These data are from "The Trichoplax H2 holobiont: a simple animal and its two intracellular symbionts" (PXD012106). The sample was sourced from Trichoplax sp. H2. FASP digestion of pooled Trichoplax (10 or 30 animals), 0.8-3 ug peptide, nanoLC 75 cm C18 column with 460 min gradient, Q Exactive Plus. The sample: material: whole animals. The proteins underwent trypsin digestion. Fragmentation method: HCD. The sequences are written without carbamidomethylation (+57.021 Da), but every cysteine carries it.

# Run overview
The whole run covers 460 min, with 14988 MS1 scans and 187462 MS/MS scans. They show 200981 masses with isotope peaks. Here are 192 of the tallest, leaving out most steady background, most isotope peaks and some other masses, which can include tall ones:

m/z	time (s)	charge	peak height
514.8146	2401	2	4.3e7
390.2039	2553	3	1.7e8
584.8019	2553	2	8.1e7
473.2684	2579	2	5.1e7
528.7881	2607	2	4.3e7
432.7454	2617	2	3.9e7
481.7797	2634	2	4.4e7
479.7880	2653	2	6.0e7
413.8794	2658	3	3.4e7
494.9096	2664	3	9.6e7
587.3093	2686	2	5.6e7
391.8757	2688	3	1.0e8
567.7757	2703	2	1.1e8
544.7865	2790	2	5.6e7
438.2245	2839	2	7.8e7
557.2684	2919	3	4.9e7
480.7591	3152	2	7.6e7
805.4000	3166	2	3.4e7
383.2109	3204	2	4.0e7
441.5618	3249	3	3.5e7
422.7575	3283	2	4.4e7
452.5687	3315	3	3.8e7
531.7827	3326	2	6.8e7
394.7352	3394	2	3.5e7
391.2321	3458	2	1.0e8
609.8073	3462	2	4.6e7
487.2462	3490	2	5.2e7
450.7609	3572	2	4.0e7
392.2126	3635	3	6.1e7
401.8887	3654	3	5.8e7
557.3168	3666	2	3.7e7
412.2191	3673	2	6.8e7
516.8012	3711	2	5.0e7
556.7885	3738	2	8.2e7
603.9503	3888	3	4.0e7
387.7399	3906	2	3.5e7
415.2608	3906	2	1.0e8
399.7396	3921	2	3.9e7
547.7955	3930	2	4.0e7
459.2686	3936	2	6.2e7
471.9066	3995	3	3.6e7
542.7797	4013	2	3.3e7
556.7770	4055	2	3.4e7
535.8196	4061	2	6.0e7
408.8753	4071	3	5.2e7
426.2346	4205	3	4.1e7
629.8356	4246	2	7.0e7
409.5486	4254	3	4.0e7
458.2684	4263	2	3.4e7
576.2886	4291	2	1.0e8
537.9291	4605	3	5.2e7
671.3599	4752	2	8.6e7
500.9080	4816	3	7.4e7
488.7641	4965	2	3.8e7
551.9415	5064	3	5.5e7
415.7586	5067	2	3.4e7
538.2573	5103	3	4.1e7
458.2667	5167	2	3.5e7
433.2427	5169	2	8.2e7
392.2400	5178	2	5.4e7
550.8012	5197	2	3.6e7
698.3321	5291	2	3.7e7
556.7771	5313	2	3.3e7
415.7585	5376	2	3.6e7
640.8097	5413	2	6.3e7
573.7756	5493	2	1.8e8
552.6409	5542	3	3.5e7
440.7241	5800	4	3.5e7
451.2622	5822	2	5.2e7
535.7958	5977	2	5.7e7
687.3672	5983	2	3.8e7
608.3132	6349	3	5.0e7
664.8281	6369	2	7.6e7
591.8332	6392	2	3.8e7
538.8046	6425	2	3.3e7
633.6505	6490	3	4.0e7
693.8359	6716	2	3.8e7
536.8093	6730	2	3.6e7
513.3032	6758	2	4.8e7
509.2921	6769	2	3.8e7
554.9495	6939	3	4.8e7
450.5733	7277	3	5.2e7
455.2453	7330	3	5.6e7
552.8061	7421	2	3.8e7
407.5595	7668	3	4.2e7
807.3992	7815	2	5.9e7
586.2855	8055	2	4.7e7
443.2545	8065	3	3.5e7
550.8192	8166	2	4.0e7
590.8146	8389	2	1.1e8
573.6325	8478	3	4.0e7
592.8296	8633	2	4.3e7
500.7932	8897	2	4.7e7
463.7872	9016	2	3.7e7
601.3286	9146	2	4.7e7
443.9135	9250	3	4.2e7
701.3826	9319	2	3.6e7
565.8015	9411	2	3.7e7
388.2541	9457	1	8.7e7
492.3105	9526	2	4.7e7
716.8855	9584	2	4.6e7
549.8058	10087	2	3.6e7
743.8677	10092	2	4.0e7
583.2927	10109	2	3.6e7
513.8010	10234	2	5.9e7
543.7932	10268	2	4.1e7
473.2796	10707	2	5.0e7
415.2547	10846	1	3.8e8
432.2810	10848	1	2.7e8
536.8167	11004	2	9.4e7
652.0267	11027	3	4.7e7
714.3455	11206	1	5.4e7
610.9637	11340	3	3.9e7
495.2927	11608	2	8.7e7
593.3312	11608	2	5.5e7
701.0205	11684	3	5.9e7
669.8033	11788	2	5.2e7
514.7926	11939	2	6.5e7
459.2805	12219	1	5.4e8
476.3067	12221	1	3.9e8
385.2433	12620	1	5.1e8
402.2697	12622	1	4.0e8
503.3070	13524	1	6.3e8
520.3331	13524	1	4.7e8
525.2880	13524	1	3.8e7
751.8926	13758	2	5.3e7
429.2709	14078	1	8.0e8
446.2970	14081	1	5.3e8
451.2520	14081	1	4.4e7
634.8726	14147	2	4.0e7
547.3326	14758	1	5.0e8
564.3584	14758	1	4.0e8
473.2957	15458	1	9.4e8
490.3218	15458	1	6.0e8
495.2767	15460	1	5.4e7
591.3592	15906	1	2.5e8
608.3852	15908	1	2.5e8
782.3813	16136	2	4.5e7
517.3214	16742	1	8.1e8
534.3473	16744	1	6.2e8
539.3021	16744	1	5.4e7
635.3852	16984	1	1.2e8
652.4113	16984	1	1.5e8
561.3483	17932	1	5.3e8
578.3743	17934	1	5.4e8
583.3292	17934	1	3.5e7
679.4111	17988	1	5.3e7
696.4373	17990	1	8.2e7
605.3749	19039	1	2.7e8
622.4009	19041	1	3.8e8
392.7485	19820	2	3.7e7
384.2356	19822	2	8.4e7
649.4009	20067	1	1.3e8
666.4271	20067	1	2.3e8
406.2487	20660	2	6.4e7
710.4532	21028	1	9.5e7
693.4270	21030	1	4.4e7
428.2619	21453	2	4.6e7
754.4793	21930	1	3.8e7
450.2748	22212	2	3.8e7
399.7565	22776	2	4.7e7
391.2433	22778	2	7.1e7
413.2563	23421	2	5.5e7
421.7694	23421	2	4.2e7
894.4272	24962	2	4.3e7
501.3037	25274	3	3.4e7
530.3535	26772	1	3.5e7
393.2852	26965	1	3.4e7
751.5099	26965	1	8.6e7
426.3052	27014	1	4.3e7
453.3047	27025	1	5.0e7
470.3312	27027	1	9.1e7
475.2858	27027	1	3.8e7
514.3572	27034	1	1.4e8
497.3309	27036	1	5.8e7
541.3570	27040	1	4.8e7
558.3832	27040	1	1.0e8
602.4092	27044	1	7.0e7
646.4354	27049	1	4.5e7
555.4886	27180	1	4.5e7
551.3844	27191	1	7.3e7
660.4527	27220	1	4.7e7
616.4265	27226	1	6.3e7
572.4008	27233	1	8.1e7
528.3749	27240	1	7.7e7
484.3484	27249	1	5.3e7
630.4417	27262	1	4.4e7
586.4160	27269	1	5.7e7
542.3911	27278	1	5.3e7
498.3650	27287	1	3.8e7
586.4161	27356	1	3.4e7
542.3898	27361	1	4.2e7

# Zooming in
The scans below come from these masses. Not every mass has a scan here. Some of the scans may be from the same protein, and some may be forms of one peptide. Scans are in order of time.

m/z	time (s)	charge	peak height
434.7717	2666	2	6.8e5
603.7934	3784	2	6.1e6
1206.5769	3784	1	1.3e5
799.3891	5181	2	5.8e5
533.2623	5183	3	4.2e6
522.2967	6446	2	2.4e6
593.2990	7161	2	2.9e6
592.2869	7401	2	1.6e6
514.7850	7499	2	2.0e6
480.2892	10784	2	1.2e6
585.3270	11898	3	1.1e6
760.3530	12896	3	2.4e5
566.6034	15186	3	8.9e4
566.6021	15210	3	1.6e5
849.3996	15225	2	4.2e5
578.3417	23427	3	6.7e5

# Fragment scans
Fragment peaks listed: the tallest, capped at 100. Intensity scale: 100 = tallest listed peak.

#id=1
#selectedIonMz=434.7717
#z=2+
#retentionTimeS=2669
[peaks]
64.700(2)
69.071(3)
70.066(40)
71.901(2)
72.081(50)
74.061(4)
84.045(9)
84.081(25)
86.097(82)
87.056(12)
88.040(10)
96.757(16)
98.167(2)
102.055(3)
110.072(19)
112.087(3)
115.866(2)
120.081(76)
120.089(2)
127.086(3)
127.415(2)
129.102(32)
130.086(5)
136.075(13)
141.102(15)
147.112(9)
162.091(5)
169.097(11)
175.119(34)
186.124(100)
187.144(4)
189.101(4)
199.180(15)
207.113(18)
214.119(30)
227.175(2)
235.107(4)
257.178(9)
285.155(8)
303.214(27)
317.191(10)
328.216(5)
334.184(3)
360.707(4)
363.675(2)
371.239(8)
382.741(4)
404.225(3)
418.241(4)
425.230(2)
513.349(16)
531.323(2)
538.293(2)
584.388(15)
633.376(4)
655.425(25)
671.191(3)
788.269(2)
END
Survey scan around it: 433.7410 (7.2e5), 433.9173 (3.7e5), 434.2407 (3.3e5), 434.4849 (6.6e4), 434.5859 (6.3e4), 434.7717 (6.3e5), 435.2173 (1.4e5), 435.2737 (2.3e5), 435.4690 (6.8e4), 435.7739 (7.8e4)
Best candidate: NVAAPIKR
ID confidence: 0.99
Annotation:
ion	m/z
a2	186.124
imm(L/I)	86.097
imm(V)	72.081
imm(P)	70.066
y1	175.119
b2	214.119
y2	303.214
imm(K-NH3)	84.081
y6	655.425
y4	513.349
int(AP-CO)	141.102
y5	584.388
a1	87.056
int(AP)	169.097
y4++	257.178
b3	285.155
y6++	328.216
imm(R-NH3)	112.087

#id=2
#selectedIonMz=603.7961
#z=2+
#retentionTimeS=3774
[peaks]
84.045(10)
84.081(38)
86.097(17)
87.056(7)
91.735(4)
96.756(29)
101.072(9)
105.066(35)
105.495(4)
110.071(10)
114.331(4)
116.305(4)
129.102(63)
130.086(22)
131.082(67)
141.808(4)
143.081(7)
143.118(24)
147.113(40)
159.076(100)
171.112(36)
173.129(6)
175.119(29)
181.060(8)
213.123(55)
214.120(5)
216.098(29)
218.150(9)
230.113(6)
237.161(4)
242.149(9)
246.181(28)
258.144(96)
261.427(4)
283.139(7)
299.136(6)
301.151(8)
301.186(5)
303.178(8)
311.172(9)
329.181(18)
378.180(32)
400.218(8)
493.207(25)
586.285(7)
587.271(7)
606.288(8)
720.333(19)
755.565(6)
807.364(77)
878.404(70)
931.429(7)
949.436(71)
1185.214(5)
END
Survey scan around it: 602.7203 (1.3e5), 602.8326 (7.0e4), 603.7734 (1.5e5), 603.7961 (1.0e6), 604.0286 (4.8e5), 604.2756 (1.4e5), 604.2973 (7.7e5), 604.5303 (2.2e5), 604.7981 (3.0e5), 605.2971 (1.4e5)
Best candidate: SAVAASNLDCAK
ID confidence: 0.90
Annotation:
ion	m/z
b2	159.076
b3	258.144
y7	807.364
y9	949.436
y8	878.404
a2	131.082
y1-H2O	129.102
y1	147.113
imm(K-NH3)	84.081
int(AV)	171.112
y3	378.180
y4	493.207
int(AV-CO)	143.118
y1-NH3	130.086
y6	720.333
b4	329.181
imm(L/I)	86.097
y2	218.150
int(AVA)	242.149
b4-H2O	311.172
b5	400.218
y5	606.288
y9-H2O	931.429
int(AA)	143.081
imm(N)	87.056
int(AAS)	230.113
a4	301.186

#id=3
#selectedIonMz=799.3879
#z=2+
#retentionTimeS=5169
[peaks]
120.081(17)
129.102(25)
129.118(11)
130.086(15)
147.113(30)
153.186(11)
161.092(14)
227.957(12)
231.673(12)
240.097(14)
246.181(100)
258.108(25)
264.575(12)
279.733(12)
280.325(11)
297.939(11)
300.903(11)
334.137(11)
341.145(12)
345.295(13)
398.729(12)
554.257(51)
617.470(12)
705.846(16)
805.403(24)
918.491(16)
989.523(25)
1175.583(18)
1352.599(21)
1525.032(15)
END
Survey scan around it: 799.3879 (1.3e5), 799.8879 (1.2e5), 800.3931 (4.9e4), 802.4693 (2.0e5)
Best candidate: TSSFGEALSDNKDVK
ID confidence: 0.90
Annotation:
ion	m/z
y2	246.181
y1	147.113
y1-H2O	129.102
b3-H2O	258.108
y9	989.523
y7	805.403
b13	1352.599
y11	1175.583
imm(F)	120.081
y8	918.491
y1-NH3	130.086
a2	161.092
int(FGE)	334.137

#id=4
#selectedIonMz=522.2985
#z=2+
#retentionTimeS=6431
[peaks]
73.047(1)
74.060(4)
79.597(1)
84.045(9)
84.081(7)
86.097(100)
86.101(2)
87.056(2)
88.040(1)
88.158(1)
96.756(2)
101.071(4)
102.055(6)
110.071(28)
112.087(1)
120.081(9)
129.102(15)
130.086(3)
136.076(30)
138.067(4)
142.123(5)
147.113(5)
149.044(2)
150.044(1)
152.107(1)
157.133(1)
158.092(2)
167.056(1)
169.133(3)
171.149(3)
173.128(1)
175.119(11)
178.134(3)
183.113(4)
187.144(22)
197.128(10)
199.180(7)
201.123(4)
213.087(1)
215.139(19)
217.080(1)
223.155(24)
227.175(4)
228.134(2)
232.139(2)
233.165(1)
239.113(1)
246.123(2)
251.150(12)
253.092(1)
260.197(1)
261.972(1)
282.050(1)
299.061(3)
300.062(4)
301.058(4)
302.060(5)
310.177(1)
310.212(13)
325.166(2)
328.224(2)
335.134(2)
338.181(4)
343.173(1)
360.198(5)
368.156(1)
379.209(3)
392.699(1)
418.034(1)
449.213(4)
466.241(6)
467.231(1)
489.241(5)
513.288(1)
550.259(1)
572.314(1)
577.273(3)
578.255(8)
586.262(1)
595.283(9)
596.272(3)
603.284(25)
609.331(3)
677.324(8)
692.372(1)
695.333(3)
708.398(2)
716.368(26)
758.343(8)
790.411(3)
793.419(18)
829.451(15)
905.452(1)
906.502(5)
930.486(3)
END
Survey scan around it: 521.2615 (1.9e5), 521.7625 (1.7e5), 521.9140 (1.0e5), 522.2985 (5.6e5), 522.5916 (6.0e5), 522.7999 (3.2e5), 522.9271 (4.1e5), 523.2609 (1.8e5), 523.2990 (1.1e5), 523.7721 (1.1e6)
Best candidate: LTILNEQGR
ID confidence: 0.99
Annotation:
ion	m/z
imm(L/I)	86.097
y6	716.368
y5	603.284
a2	187.144
b2	215.139
y7	829.451
b3-H2O	310.212
y1	175.119
b2-H2O	197.128
imm(E-H2O)	84.045
int(IL-CO)	199.180
imm(E)	102.055
y3	360.198
y4	489.241
imm(T)	74.060
int(IL)	227.175
imm(Q)	101.071
y2	232.139
imm(N)	87.056
y1-NH3	158.092
int(LN)	228.134
b3	328.224
parent-H2O++	513.288
y5-NH3	586.262
imm(R-NH3)	112.087
y3-NH3	343.173
Probably mixed in: EVTHEVLYEQYR, charge 3, m/z 522.59; its peaks: y2 338.181, y3 466.241, y4 595.283, b6 695.333, y5 758.343

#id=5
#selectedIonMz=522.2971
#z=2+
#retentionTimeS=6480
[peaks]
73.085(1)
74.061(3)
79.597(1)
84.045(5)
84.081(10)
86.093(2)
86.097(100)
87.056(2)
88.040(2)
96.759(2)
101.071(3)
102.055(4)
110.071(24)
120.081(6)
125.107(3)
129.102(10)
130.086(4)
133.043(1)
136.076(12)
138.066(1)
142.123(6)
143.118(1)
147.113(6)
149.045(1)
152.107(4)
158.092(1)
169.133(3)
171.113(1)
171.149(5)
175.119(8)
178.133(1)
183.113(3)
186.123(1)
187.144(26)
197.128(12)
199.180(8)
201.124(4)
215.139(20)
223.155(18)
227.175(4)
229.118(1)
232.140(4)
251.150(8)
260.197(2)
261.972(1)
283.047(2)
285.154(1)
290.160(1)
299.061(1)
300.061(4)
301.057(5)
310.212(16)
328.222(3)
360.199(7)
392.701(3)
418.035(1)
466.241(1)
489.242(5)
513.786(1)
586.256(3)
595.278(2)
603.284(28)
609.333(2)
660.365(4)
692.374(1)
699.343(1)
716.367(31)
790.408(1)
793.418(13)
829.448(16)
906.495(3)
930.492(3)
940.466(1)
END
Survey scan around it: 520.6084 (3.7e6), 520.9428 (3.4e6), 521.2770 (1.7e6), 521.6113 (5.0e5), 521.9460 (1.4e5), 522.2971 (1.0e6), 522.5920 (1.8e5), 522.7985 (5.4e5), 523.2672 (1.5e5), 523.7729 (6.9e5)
The same precursor as scan 4. Shared peaks include that scan's b3, y1, y2, y3, y4, y5, y6 and y7.
Best candidate: LTILNEQGR
ID confidence: 0.99
Annotation:
ion	m/z
imm(L/I)	86.097
y6	716.367
y5	603.284
a2	187.144
b2	215.139
y7	829.448
b3-H2O	310.212
b2-H2O	197.128
int(IL-CO)	199.180
y1	175.119
y3	360.199
y4	489.242
imm(E-H2O)	84.045
imm(E)	102.055
int(IL)	227.175
y2	232.140
y5-NH3	586.256
y8	930.492
imm(Q)	101.071
imm(T)	74.061
b3	328.222
imm(N)	87.056
y1-NH3	158.092
y6-NH3	699.343
parent-NH3++	513.786

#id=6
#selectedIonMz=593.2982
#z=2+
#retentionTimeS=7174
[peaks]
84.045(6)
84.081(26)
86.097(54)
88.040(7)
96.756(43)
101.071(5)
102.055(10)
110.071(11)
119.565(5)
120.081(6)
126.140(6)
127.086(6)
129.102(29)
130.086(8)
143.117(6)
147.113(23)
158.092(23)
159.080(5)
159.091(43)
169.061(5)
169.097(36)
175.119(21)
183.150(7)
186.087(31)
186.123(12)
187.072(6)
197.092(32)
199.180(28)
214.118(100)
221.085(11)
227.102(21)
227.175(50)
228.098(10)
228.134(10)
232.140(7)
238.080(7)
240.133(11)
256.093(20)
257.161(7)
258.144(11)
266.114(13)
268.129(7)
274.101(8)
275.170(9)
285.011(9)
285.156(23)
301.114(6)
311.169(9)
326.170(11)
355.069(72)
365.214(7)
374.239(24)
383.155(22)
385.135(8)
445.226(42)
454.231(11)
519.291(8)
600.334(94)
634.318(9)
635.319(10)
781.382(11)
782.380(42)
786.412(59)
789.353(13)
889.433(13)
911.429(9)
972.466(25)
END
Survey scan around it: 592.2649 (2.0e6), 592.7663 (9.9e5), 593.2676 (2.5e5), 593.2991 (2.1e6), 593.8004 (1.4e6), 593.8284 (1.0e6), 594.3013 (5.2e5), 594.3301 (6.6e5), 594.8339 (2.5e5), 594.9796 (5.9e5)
Best candidate: VNADWPEVQK
ID confidence: 0.99
Annotation:
ion	m/z
b2	214.118
y5	600.334
y6	786.412
imm(W)	159.091
b2-NH3	197.092
y1-H2O	129.102
imm(K-NH3)	84.081
y3	374.239
b3	285.156
y1	147.113
b4-NH3	383.155
a2	186.123
int(PEVQ)	454.231
y2-NH3	258.144
int(PEV)	326.170
imm(E)	102.055
y2	275.170
b8	911.429
y1-NH3	130.086
a3	257.161
b3-NH3	268.129
imm(D)	88.040
int(NAD)	301.114
imm(E-H2O)	84.045
imm(Q)	101.071
Probably mixed in: DGTEFDSSIGR, charge 2, m/z 592.26; its peaks: y1 175.119, y2 232.140, b3 274.101, y5 519.291, y6 634.318, y7 781.382

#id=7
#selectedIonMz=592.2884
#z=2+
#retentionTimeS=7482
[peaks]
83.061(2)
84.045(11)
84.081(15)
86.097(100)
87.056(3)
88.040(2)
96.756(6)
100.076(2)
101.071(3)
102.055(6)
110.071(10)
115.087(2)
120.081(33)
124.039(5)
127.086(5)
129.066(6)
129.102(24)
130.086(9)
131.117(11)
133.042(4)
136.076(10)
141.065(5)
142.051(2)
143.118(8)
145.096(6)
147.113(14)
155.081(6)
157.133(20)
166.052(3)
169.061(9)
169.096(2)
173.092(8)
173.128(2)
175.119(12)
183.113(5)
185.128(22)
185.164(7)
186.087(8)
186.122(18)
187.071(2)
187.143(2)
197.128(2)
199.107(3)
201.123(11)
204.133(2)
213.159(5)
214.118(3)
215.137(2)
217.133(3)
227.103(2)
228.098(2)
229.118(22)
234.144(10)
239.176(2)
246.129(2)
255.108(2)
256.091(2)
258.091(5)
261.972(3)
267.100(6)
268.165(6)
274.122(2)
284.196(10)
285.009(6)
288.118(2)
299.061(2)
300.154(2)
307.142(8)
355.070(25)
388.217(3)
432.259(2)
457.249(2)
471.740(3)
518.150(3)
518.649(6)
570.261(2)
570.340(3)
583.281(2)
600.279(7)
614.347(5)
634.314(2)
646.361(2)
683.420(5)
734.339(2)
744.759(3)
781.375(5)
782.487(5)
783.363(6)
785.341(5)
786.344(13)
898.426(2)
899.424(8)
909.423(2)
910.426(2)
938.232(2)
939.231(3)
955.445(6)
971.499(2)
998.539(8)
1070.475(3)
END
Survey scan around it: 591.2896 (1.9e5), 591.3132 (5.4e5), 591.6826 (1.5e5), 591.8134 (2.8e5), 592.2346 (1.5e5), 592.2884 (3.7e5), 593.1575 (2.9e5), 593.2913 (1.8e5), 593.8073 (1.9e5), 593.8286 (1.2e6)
Best candidate: IDATAEYLCK
ID confidence: 0.99
Annotation:
ion	m/z
imm(L/I)	86.097
y1-H2O	129.102
b2	229.118
imm(K-NH3)	84.081
y1	147.113
imm(E-H2O)	84.045
a2	201.123
imm(Y)	136.076
y1-NH3	130.086
y2	307.142
y6	783.363
imm(E)	102.055
y8	955.445
imm(C(cam))	133.042
y9	1070.475
b3	300.154
imm(D)	88.040
y4	583.281
int(DAT)	288.118

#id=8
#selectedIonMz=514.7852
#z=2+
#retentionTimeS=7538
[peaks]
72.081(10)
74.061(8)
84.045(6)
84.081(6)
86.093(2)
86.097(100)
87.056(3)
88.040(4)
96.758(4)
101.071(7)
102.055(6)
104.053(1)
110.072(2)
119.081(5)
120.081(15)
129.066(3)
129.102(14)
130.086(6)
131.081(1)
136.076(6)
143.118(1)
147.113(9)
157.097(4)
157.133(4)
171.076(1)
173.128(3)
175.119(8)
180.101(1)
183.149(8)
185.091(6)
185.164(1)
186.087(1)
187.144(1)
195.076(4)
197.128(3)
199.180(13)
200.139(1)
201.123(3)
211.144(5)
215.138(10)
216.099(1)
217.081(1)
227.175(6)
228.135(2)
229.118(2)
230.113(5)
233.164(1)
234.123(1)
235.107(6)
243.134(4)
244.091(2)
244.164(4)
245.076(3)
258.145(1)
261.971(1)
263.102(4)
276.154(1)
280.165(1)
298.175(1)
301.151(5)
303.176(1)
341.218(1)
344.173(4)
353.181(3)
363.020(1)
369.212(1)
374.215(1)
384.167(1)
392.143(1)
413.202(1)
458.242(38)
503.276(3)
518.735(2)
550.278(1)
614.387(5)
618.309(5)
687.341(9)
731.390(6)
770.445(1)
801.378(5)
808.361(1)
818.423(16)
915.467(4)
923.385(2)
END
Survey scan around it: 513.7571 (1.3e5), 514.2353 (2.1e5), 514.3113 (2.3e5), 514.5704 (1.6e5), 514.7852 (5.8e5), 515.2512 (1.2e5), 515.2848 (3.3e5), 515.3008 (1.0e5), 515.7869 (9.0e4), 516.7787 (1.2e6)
Best candidate: LPSIDQVEK
ID confidence: 0.99
Annotation:
ion	m/z
imm(L/I)	86.097
y8++	458.242
y7	818.423
y1-H2O	129.102
imm(V)	72.081
y1	147.113
a2	183.149
imm(Q)	101.071
y6	731.390
int(PS)	185.091
imm(E-H2O)	84.045
imm(K-NH3)	84.081
imm(E)	102.055
y1-NH3	130.086
y5	618.309
b2	211.144
imm(D)	88.040
y8	915.467
int(PS-CO)	157.097
int(SI)	201.123
int(SI-CO)	173.128
y4	503.276
int(QV)	228.135
int(DQ)	244.091
int(ID)	229.118
y2-H2O	258.145
int(PSID)	413.202
b3	298.175
y2	276.154
int(DQ-CO)	216.099
int(QV-CO)	200.139
b3-H2O	280.165

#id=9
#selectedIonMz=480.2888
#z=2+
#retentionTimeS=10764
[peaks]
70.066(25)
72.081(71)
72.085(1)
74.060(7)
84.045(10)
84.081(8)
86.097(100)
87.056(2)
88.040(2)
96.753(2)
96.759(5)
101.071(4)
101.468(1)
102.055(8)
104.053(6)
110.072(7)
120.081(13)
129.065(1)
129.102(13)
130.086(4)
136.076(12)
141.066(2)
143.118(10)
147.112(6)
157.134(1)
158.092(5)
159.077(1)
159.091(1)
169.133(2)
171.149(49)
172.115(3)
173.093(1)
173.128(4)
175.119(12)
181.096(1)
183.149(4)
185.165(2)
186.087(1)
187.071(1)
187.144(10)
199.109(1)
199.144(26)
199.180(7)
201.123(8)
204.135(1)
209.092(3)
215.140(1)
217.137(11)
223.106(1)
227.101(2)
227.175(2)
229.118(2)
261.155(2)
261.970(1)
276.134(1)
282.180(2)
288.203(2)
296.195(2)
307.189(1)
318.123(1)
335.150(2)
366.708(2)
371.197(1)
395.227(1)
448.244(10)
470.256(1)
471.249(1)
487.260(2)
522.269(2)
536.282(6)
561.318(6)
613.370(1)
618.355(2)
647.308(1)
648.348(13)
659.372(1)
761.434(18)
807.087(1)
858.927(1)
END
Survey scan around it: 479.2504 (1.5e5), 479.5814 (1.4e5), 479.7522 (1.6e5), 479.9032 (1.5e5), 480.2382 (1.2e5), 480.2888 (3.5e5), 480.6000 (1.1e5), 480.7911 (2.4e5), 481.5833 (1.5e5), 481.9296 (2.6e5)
Best candidate: VVLSLICR
ID confidence: 0.98
Annotation:
ion	m/z
imm(L/I)	86.097
imm(V)	72.081
a2	171.149
b2	199.144
y6	761.434
y5	648.348
y1	175.119
int(LS)	201.123
int(LI-CO)	199.180
y4	561.318
y1-NH3	158.092
int(LS-CO)	173.128
y2	335.150
int(LI)	227.175
y2-NH3	318.123

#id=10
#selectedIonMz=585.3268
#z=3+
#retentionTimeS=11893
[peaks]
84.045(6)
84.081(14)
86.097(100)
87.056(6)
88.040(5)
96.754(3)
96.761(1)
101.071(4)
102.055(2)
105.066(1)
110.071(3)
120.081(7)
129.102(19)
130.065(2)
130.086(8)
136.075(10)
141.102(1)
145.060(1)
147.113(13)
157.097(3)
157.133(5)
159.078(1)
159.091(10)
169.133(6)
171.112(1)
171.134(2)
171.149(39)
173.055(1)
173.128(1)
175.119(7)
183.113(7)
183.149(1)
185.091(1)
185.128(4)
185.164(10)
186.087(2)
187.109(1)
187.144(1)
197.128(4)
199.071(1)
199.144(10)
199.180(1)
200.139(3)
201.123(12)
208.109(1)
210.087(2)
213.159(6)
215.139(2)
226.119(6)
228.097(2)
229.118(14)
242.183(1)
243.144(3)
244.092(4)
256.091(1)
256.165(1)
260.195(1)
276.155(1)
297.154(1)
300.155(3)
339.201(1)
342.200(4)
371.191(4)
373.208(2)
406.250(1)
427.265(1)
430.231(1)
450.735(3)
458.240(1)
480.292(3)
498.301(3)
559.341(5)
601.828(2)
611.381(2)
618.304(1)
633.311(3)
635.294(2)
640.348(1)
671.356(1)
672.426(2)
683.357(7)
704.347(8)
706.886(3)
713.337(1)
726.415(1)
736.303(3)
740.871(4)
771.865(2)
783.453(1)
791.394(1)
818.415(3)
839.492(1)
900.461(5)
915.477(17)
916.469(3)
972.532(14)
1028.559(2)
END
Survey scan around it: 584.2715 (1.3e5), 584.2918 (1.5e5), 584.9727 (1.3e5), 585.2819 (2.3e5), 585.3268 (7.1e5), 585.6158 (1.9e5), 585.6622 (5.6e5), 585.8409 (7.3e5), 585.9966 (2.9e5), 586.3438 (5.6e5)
Against scan 8, this peptide measures about 725.40 Da heavier. The peaks in common include that scan's y1, y2, y5, y7, y8 and y8++.
Best candidate: LDIAANKLPSIDQVEK
ID confidence: 0.99
Annotation:
ion	m/z
imm(L/I)	86.097
y1-H2O	129.102
y8	915.477
imm(K-NH3)	84.081
b2	229.118
y1	147.113
a2	201.123
y1-NH3	130.086
imm(E-H2O)	84.045
imm(N)	87.056
imm(D)	88.040
b3	342.200
imm(Q)	101.071
int(DIAA)	371.191
int(DIA)	300.155
y4-H2O++	243.144
y13++	706.886
y7	818.415
imm(E)	102.055
y9	1028.559
b7	726.415
int(IAA)	256.165
y8++	458.240
y5	618.304
y2	276.155
int(ANKL)	427.265
b8	839.492

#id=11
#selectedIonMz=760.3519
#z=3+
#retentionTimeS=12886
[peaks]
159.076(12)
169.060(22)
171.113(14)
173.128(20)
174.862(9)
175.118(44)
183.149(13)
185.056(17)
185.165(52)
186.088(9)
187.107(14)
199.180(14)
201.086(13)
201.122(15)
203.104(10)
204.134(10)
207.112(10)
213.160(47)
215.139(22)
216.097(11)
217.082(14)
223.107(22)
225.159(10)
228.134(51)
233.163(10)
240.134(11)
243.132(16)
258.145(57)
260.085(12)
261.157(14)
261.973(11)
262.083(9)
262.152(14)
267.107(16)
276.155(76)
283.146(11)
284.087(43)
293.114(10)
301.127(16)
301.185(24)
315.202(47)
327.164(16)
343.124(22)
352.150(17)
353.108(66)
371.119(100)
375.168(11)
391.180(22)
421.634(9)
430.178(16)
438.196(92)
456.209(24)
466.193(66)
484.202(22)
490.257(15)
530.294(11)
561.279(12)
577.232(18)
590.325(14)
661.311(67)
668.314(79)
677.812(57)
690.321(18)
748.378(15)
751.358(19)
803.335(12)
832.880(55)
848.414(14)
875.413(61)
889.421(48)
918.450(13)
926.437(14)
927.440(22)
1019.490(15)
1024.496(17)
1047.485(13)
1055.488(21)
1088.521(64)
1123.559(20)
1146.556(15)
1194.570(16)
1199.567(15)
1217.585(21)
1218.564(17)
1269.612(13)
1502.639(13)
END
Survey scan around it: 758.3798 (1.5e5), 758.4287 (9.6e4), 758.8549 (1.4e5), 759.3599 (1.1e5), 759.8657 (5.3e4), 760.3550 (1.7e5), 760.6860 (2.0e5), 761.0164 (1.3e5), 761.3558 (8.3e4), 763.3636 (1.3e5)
Best candidate: EGDSILFYHEGGVDVGNVDEK
ID confidence: 0.99
Annotation:
ion	m/z
b4-H2O	371.119
y2	276.155
y6	661.311
y11	1088.521
y8	875.413
y2-H2O	258.145
y13++	677.812
y15++	832.880
y16++	889.421
b3-H2O	284.087
b2-H2O	169.060
y3	391.180
b5-H2O	484.202
y12	1217.585
y4	490.257
y12-H2O	1199.567
int(GDS)	260.085
a2	159.076
int(LFYH)	561.279

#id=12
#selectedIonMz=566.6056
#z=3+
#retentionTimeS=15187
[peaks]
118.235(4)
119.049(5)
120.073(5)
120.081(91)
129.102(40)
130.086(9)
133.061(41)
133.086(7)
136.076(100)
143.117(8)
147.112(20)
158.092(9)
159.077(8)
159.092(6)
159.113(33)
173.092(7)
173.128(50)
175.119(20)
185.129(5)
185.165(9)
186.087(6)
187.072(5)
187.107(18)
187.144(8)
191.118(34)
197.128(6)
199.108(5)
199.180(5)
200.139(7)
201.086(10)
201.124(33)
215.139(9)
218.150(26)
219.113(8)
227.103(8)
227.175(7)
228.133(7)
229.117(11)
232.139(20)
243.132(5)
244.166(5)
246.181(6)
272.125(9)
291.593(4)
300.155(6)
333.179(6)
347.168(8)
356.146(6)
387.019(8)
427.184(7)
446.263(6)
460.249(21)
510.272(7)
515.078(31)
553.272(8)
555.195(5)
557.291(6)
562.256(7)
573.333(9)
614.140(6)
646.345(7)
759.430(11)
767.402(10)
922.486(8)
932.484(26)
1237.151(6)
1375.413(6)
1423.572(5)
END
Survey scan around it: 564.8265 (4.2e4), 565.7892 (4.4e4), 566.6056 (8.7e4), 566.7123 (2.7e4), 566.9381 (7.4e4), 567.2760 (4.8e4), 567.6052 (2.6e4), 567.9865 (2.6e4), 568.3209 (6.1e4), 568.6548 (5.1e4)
Best candidate: DAYPEEAYIAELDAK
ID confidence: 0.90
Annotation:
ion	m/z
imm(Y)	136.076
y1-H2O	129.102
y2-NH3	201.124
y2	218.150
y1	147.112
y7	759.430
y1-NH3	130.086
a2	159.077
y10-NH3++	553.272
y8	922.486
y6	646.345
int(PEEA)	427.184
y2-H2O	200.139
y3	333.179
y5-H2O	557.291
y4	446.263
int(PEE)	356.146
int(LDA)	300.155
b2	187.072

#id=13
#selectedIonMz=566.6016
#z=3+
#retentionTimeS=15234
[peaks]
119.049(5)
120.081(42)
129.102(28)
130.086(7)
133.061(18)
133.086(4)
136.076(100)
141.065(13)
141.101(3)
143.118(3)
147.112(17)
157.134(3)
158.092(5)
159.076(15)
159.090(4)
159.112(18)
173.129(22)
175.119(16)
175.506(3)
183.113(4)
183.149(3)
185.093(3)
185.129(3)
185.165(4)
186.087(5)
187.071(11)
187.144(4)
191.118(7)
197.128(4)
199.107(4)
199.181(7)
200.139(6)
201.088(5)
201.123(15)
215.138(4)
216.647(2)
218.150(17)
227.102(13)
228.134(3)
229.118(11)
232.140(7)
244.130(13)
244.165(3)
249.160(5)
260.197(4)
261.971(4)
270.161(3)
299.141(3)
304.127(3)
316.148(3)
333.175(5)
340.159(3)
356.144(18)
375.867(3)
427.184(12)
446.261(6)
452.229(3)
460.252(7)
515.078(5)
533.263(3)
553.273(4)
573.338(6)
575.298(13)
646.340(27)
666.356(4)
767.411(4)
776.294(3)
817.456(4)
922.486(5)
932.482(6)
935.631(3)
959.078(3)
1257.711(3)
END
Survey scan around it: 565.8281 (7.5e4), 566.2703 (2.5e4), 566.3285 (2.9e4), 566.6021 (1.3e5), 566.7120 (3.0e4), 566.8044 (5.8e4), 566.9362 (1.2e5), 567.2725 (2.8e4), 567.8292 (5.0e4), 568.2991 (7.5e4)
The same precursor as scan 12. Shared peaks include that scan's b2, y1, y2, y3, y4, y6 and y8.
Best candidate: DAYPEEAYIAELDAK
ID confidence: 0.99
Annotation:
ion	m/z
imm(Y)	136.076
y1-H2O	129.102
y6	646.340
int(PEE)	356.144
y1	147.112
y2	218.150
a2	159.076
y2-NH3	201.123
y5	575.298
int(PEEA)	427.184
b2	187.071
y1-NH3	130.086
y4	446.261
y2-H2O	200.139
y8	922.486
y3	333.175
y10-NH3++	553.273
y3-NH3	316.148

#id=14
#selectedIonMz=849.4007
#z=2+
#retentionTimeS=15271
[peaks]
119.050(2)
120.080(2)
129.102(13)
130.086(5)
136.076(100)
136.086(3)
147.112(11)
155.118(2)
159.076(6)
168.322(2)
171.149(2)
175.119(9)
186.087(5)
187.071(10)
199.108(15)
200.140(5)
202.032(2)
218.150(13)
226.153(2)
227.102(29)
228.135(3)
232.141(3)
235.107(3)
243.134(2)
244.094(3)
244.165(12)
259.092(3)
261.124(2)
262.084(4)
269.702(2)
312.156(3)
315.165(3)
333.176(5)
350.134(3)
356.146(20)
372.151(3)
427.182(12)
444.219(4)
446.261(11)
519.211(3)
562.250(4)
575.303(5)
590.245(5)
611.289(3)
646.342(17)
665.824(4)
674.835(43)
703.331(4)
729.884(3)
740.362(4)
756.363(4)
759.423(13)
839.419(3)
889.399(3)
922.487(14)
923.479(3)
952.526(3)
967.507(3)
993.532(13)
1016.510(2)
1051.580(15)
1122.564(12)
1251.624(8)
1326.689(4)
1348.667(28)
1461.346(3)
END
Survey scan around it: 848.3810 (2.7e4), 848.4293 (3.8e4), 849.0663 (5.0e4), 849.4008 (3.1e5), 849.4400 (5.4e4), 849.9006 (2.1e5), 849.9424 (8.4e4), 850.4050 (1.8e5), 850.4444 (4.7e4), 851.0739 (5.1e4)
Same neutral mass as scan 13, in a different charge state. The peaks in common include scan 13's b2, y1, y2, y3, y4, y5, y6 and y8.
Best candidate: DAYPEEAYIAELDAK
ID confidence: 0.99
Annotation:
ion	m/z
imm(Y)	136.076
y12++	674.835
int(PE)	227.102
y12	1348.667
int(PEE)	356.146
y6	646.342
int(PE-CO)	199.108
y8	922.487
y2	218.150
y7	759.423
y1-H2O	129.102
y9	993.532
y10	1122.564
int(PEEA)	427.182
y1	147.112
y4	446.261
b2	187.071
a2	159.076
y2-H2O	200.140
int(PEEAY)	590.245
y5	575.303
y3	333.176
y1-NH3	130.086
y13++	756.363
y12-H2O++	665.824
int(PEEAYI)	703.331
int(AY)	235.107
b3	350.134
int(EE)	259.092
y3-H2O	315.165
int(YPEE)	519.211
int(EL)	243.134
int(YP)	261.124

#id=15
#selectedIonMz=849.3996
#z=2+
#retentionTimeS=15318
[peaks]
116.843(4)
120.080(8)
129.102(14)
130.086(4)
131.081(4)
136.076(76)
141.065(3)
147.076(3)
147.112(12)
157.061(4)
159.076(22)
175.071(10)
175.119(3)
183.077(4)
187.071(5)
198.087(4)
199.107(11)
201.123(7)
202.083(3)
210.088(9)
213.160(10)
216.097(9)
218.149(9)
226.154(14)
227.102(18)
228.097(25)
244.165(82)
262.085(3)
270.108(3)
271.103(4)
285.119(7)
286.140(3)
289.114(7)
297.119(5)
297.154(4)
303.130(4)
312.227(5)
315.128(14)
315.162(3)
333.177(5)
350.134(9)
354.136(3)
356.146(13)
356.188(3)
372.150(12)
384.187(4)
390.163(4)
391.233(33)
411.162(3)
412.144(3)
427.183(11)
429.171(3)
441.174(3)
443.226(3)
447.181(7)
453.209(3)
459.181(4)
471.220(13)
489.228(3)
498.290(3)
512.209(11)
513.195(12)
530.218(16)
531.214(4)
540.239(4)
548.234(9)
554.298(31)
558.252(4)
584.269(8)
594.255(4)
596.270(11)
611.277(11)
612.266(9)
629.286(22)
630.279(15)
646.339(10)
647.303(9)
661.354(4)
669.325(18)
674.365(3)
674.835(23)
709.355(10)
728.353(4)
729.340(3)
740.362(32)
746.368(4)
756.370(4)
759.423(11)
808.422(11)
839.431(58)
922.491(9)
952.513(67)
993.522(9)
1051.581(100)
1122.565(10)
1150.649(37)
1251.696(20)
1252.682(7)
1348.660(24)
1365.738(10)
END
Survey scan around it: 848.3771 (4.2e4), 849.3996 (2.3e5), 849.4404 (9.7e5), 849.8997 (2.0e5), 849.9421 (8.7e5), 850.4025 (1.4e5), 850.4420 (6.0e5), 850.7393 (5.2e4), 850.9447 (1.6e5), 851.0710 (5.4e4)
The same neutral mass as scan 13, at another charge. Recurring here: scan 13's b2, y1, y2, y3, y6 and y8.
Best candidate: DAYPEEAYIAELDAK
ID confidence: 0.99
Annotation:
ion	m/z
imm(Y)	136.076
y12	1348.660
y12++	674.835
a2	159.076
y1-H2O	129.102
int(PEE)	356.146
y1	147.112
y7	759.423
int(PEEA)	427.183
y6	646.339
y10	1122.565
y2	218.149
y8	922.491
y9	993.522
b3	350.134
y2-NH3	201.123
y3	333.177
b2	187.071
y1-NH3	130.086
int(YPE)	390.163
y13++	756.370
y3-H2O	315.162
Probably mixed in: ASSSNTVVIVADYFPK, charge 2, m/z 849.44; its peaks: y2 244.165, y3 391.233, b5 447.181, b6 548.234, y4 554.298, y5 669.325, y6 740.362, b8 746.368, y7 839.431, y8 952.513, y9 1051.581, y10 1150.649, y11 1251.696, y12 1365.738

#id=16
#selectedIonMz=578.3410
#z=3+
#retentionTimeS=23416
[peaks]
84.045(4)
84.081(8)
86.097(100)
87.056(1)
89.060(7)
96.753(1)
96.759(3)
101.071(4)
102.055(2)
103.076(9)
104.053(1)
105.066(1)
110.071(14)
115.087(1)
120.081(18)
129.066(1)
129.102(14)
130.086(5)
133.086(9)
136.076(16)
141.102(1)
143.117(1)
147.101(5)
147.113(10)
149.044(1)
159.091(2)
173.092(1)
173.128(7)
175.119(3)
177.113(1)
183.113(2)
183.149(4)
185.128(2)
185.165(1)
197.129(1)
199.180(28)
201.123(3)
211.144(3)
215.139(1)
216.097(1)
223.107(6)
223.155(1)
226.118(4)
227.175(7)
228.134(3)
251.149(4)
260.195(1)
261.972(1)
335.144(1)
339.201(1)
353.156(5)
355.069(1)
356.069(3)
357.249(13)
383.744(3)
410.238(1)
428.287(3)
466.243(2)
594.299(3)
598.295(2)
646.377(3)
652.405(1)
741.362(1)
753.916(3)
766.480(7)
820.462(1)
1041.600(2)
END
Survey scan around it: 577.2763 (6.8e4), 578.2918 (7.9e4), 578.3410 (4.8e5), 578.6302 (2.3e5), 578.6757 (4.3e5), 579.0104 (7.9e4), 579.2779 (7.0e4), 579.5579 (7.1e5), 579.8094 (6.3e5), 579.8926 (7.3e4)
Best candidate: LISQHLQFPQLAPIK
ID confidence: 0.99
Annotation:
ion	m/z
imm(L/I)	86.097
a2	199.180
imm(F)	120.081
y1-H2O	129.102
imm(H)	110.071
y3	357.249
y1	147.113
imm(K-NH3)	84.081
int(IS-CO)	173.128
b2	227.175
y7	766.480
int(SQH)	353.156
y1-NH3	130.086
imm(Q-NH3)	84.045
int(PI-CO)	183.149
int(PQ)	226.118
imm(Q)	101.071
int(HL)	251.149
y7++	383.744
y4	428.287
y11++	646.377
int(PI)	211.144
y13++	753.916
int(IS)	201.123
y9	1041.600
int(LA)	185.128
int(ISQH)	466.243
int(IS-H2O)	183.113
int(PQL)	339.201
int(SQH-H2O)	335.144
int(HL-CO)	223.155
int(PQLA)	410.238
y2	260.195
int(SQ)	216.097
b7	820.462
y6-NH3	652.405

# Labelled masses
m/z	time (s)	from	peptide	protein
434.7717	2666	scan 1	NVAAPIKR	ATP-citrate synthase (B3RQH9)
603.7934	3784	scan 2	SAVAASNLDCAK	ATP-citrate synthase (B3RQH9)
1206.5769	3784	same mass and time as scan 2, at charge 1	SAVAASNLDCAK	ATP-citrate synthase (B3RQH9)
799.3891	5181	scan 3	TSSFGEALSDNKDVK	ATP-citrate synthase (B3RQH9)
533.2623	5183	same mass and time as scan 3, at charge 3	TSSFGEALSDNKDVK	ATP-citrate synthase (B3RQH9)
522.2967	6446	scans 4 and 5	LTILNEQGR	ATP-citrate synthase (B3RQH9)
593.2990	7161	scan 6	VNADWPEVQK	ATP-citrate synthase (B3RQH9)
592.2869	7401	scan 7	IDATAEYLCK	ATP-citrate synthase (B3RQH9)
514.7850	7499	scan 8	LPSIDQVEK	ATP-citrate synthase (B3RQH9)
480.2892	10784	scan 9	VVLSLICR	ATP-citrate synthase (B3RQH9)
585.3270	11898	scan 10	LDIAANKLPSIDQVEK	ATP-citrate synthase (B3RQH9)
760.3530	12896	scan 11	EGDSILFYHEGGVDVGNVDEK	ATP-citrate synthase (B3RQH9)
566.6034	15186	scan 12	DAYPEEAYIAELDAK	ATP-citrate synthase (B3RQH9)
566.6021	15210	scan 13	DAYPEEAYIAELDAK	ATP-citrate synthase (B3RQH9)
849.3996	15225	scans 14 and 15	DAYPEEAYIAELDAK	ATP-citrate synthase (B3RQH9)
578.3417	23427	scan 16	LISQHLQFPQLAPIK	ATP-citrate synthase (B3RQH9)

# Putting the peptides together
- Scans 1, 2, 3, 4, 5, 6, 7, 8, 9, 10, 11, 12, 13, 14, 15 and 16: 12 peptides of ATP-citrate synthase (TRIADDRAFT_22398, B3RQH9, Trichoplax adhaerens). These scans cover residues 14-40, 72-81, 126-146, 150-165, 170-177, 219-228, 243-257, 264-272, 320-327 and 453-467 of its 1088 residues.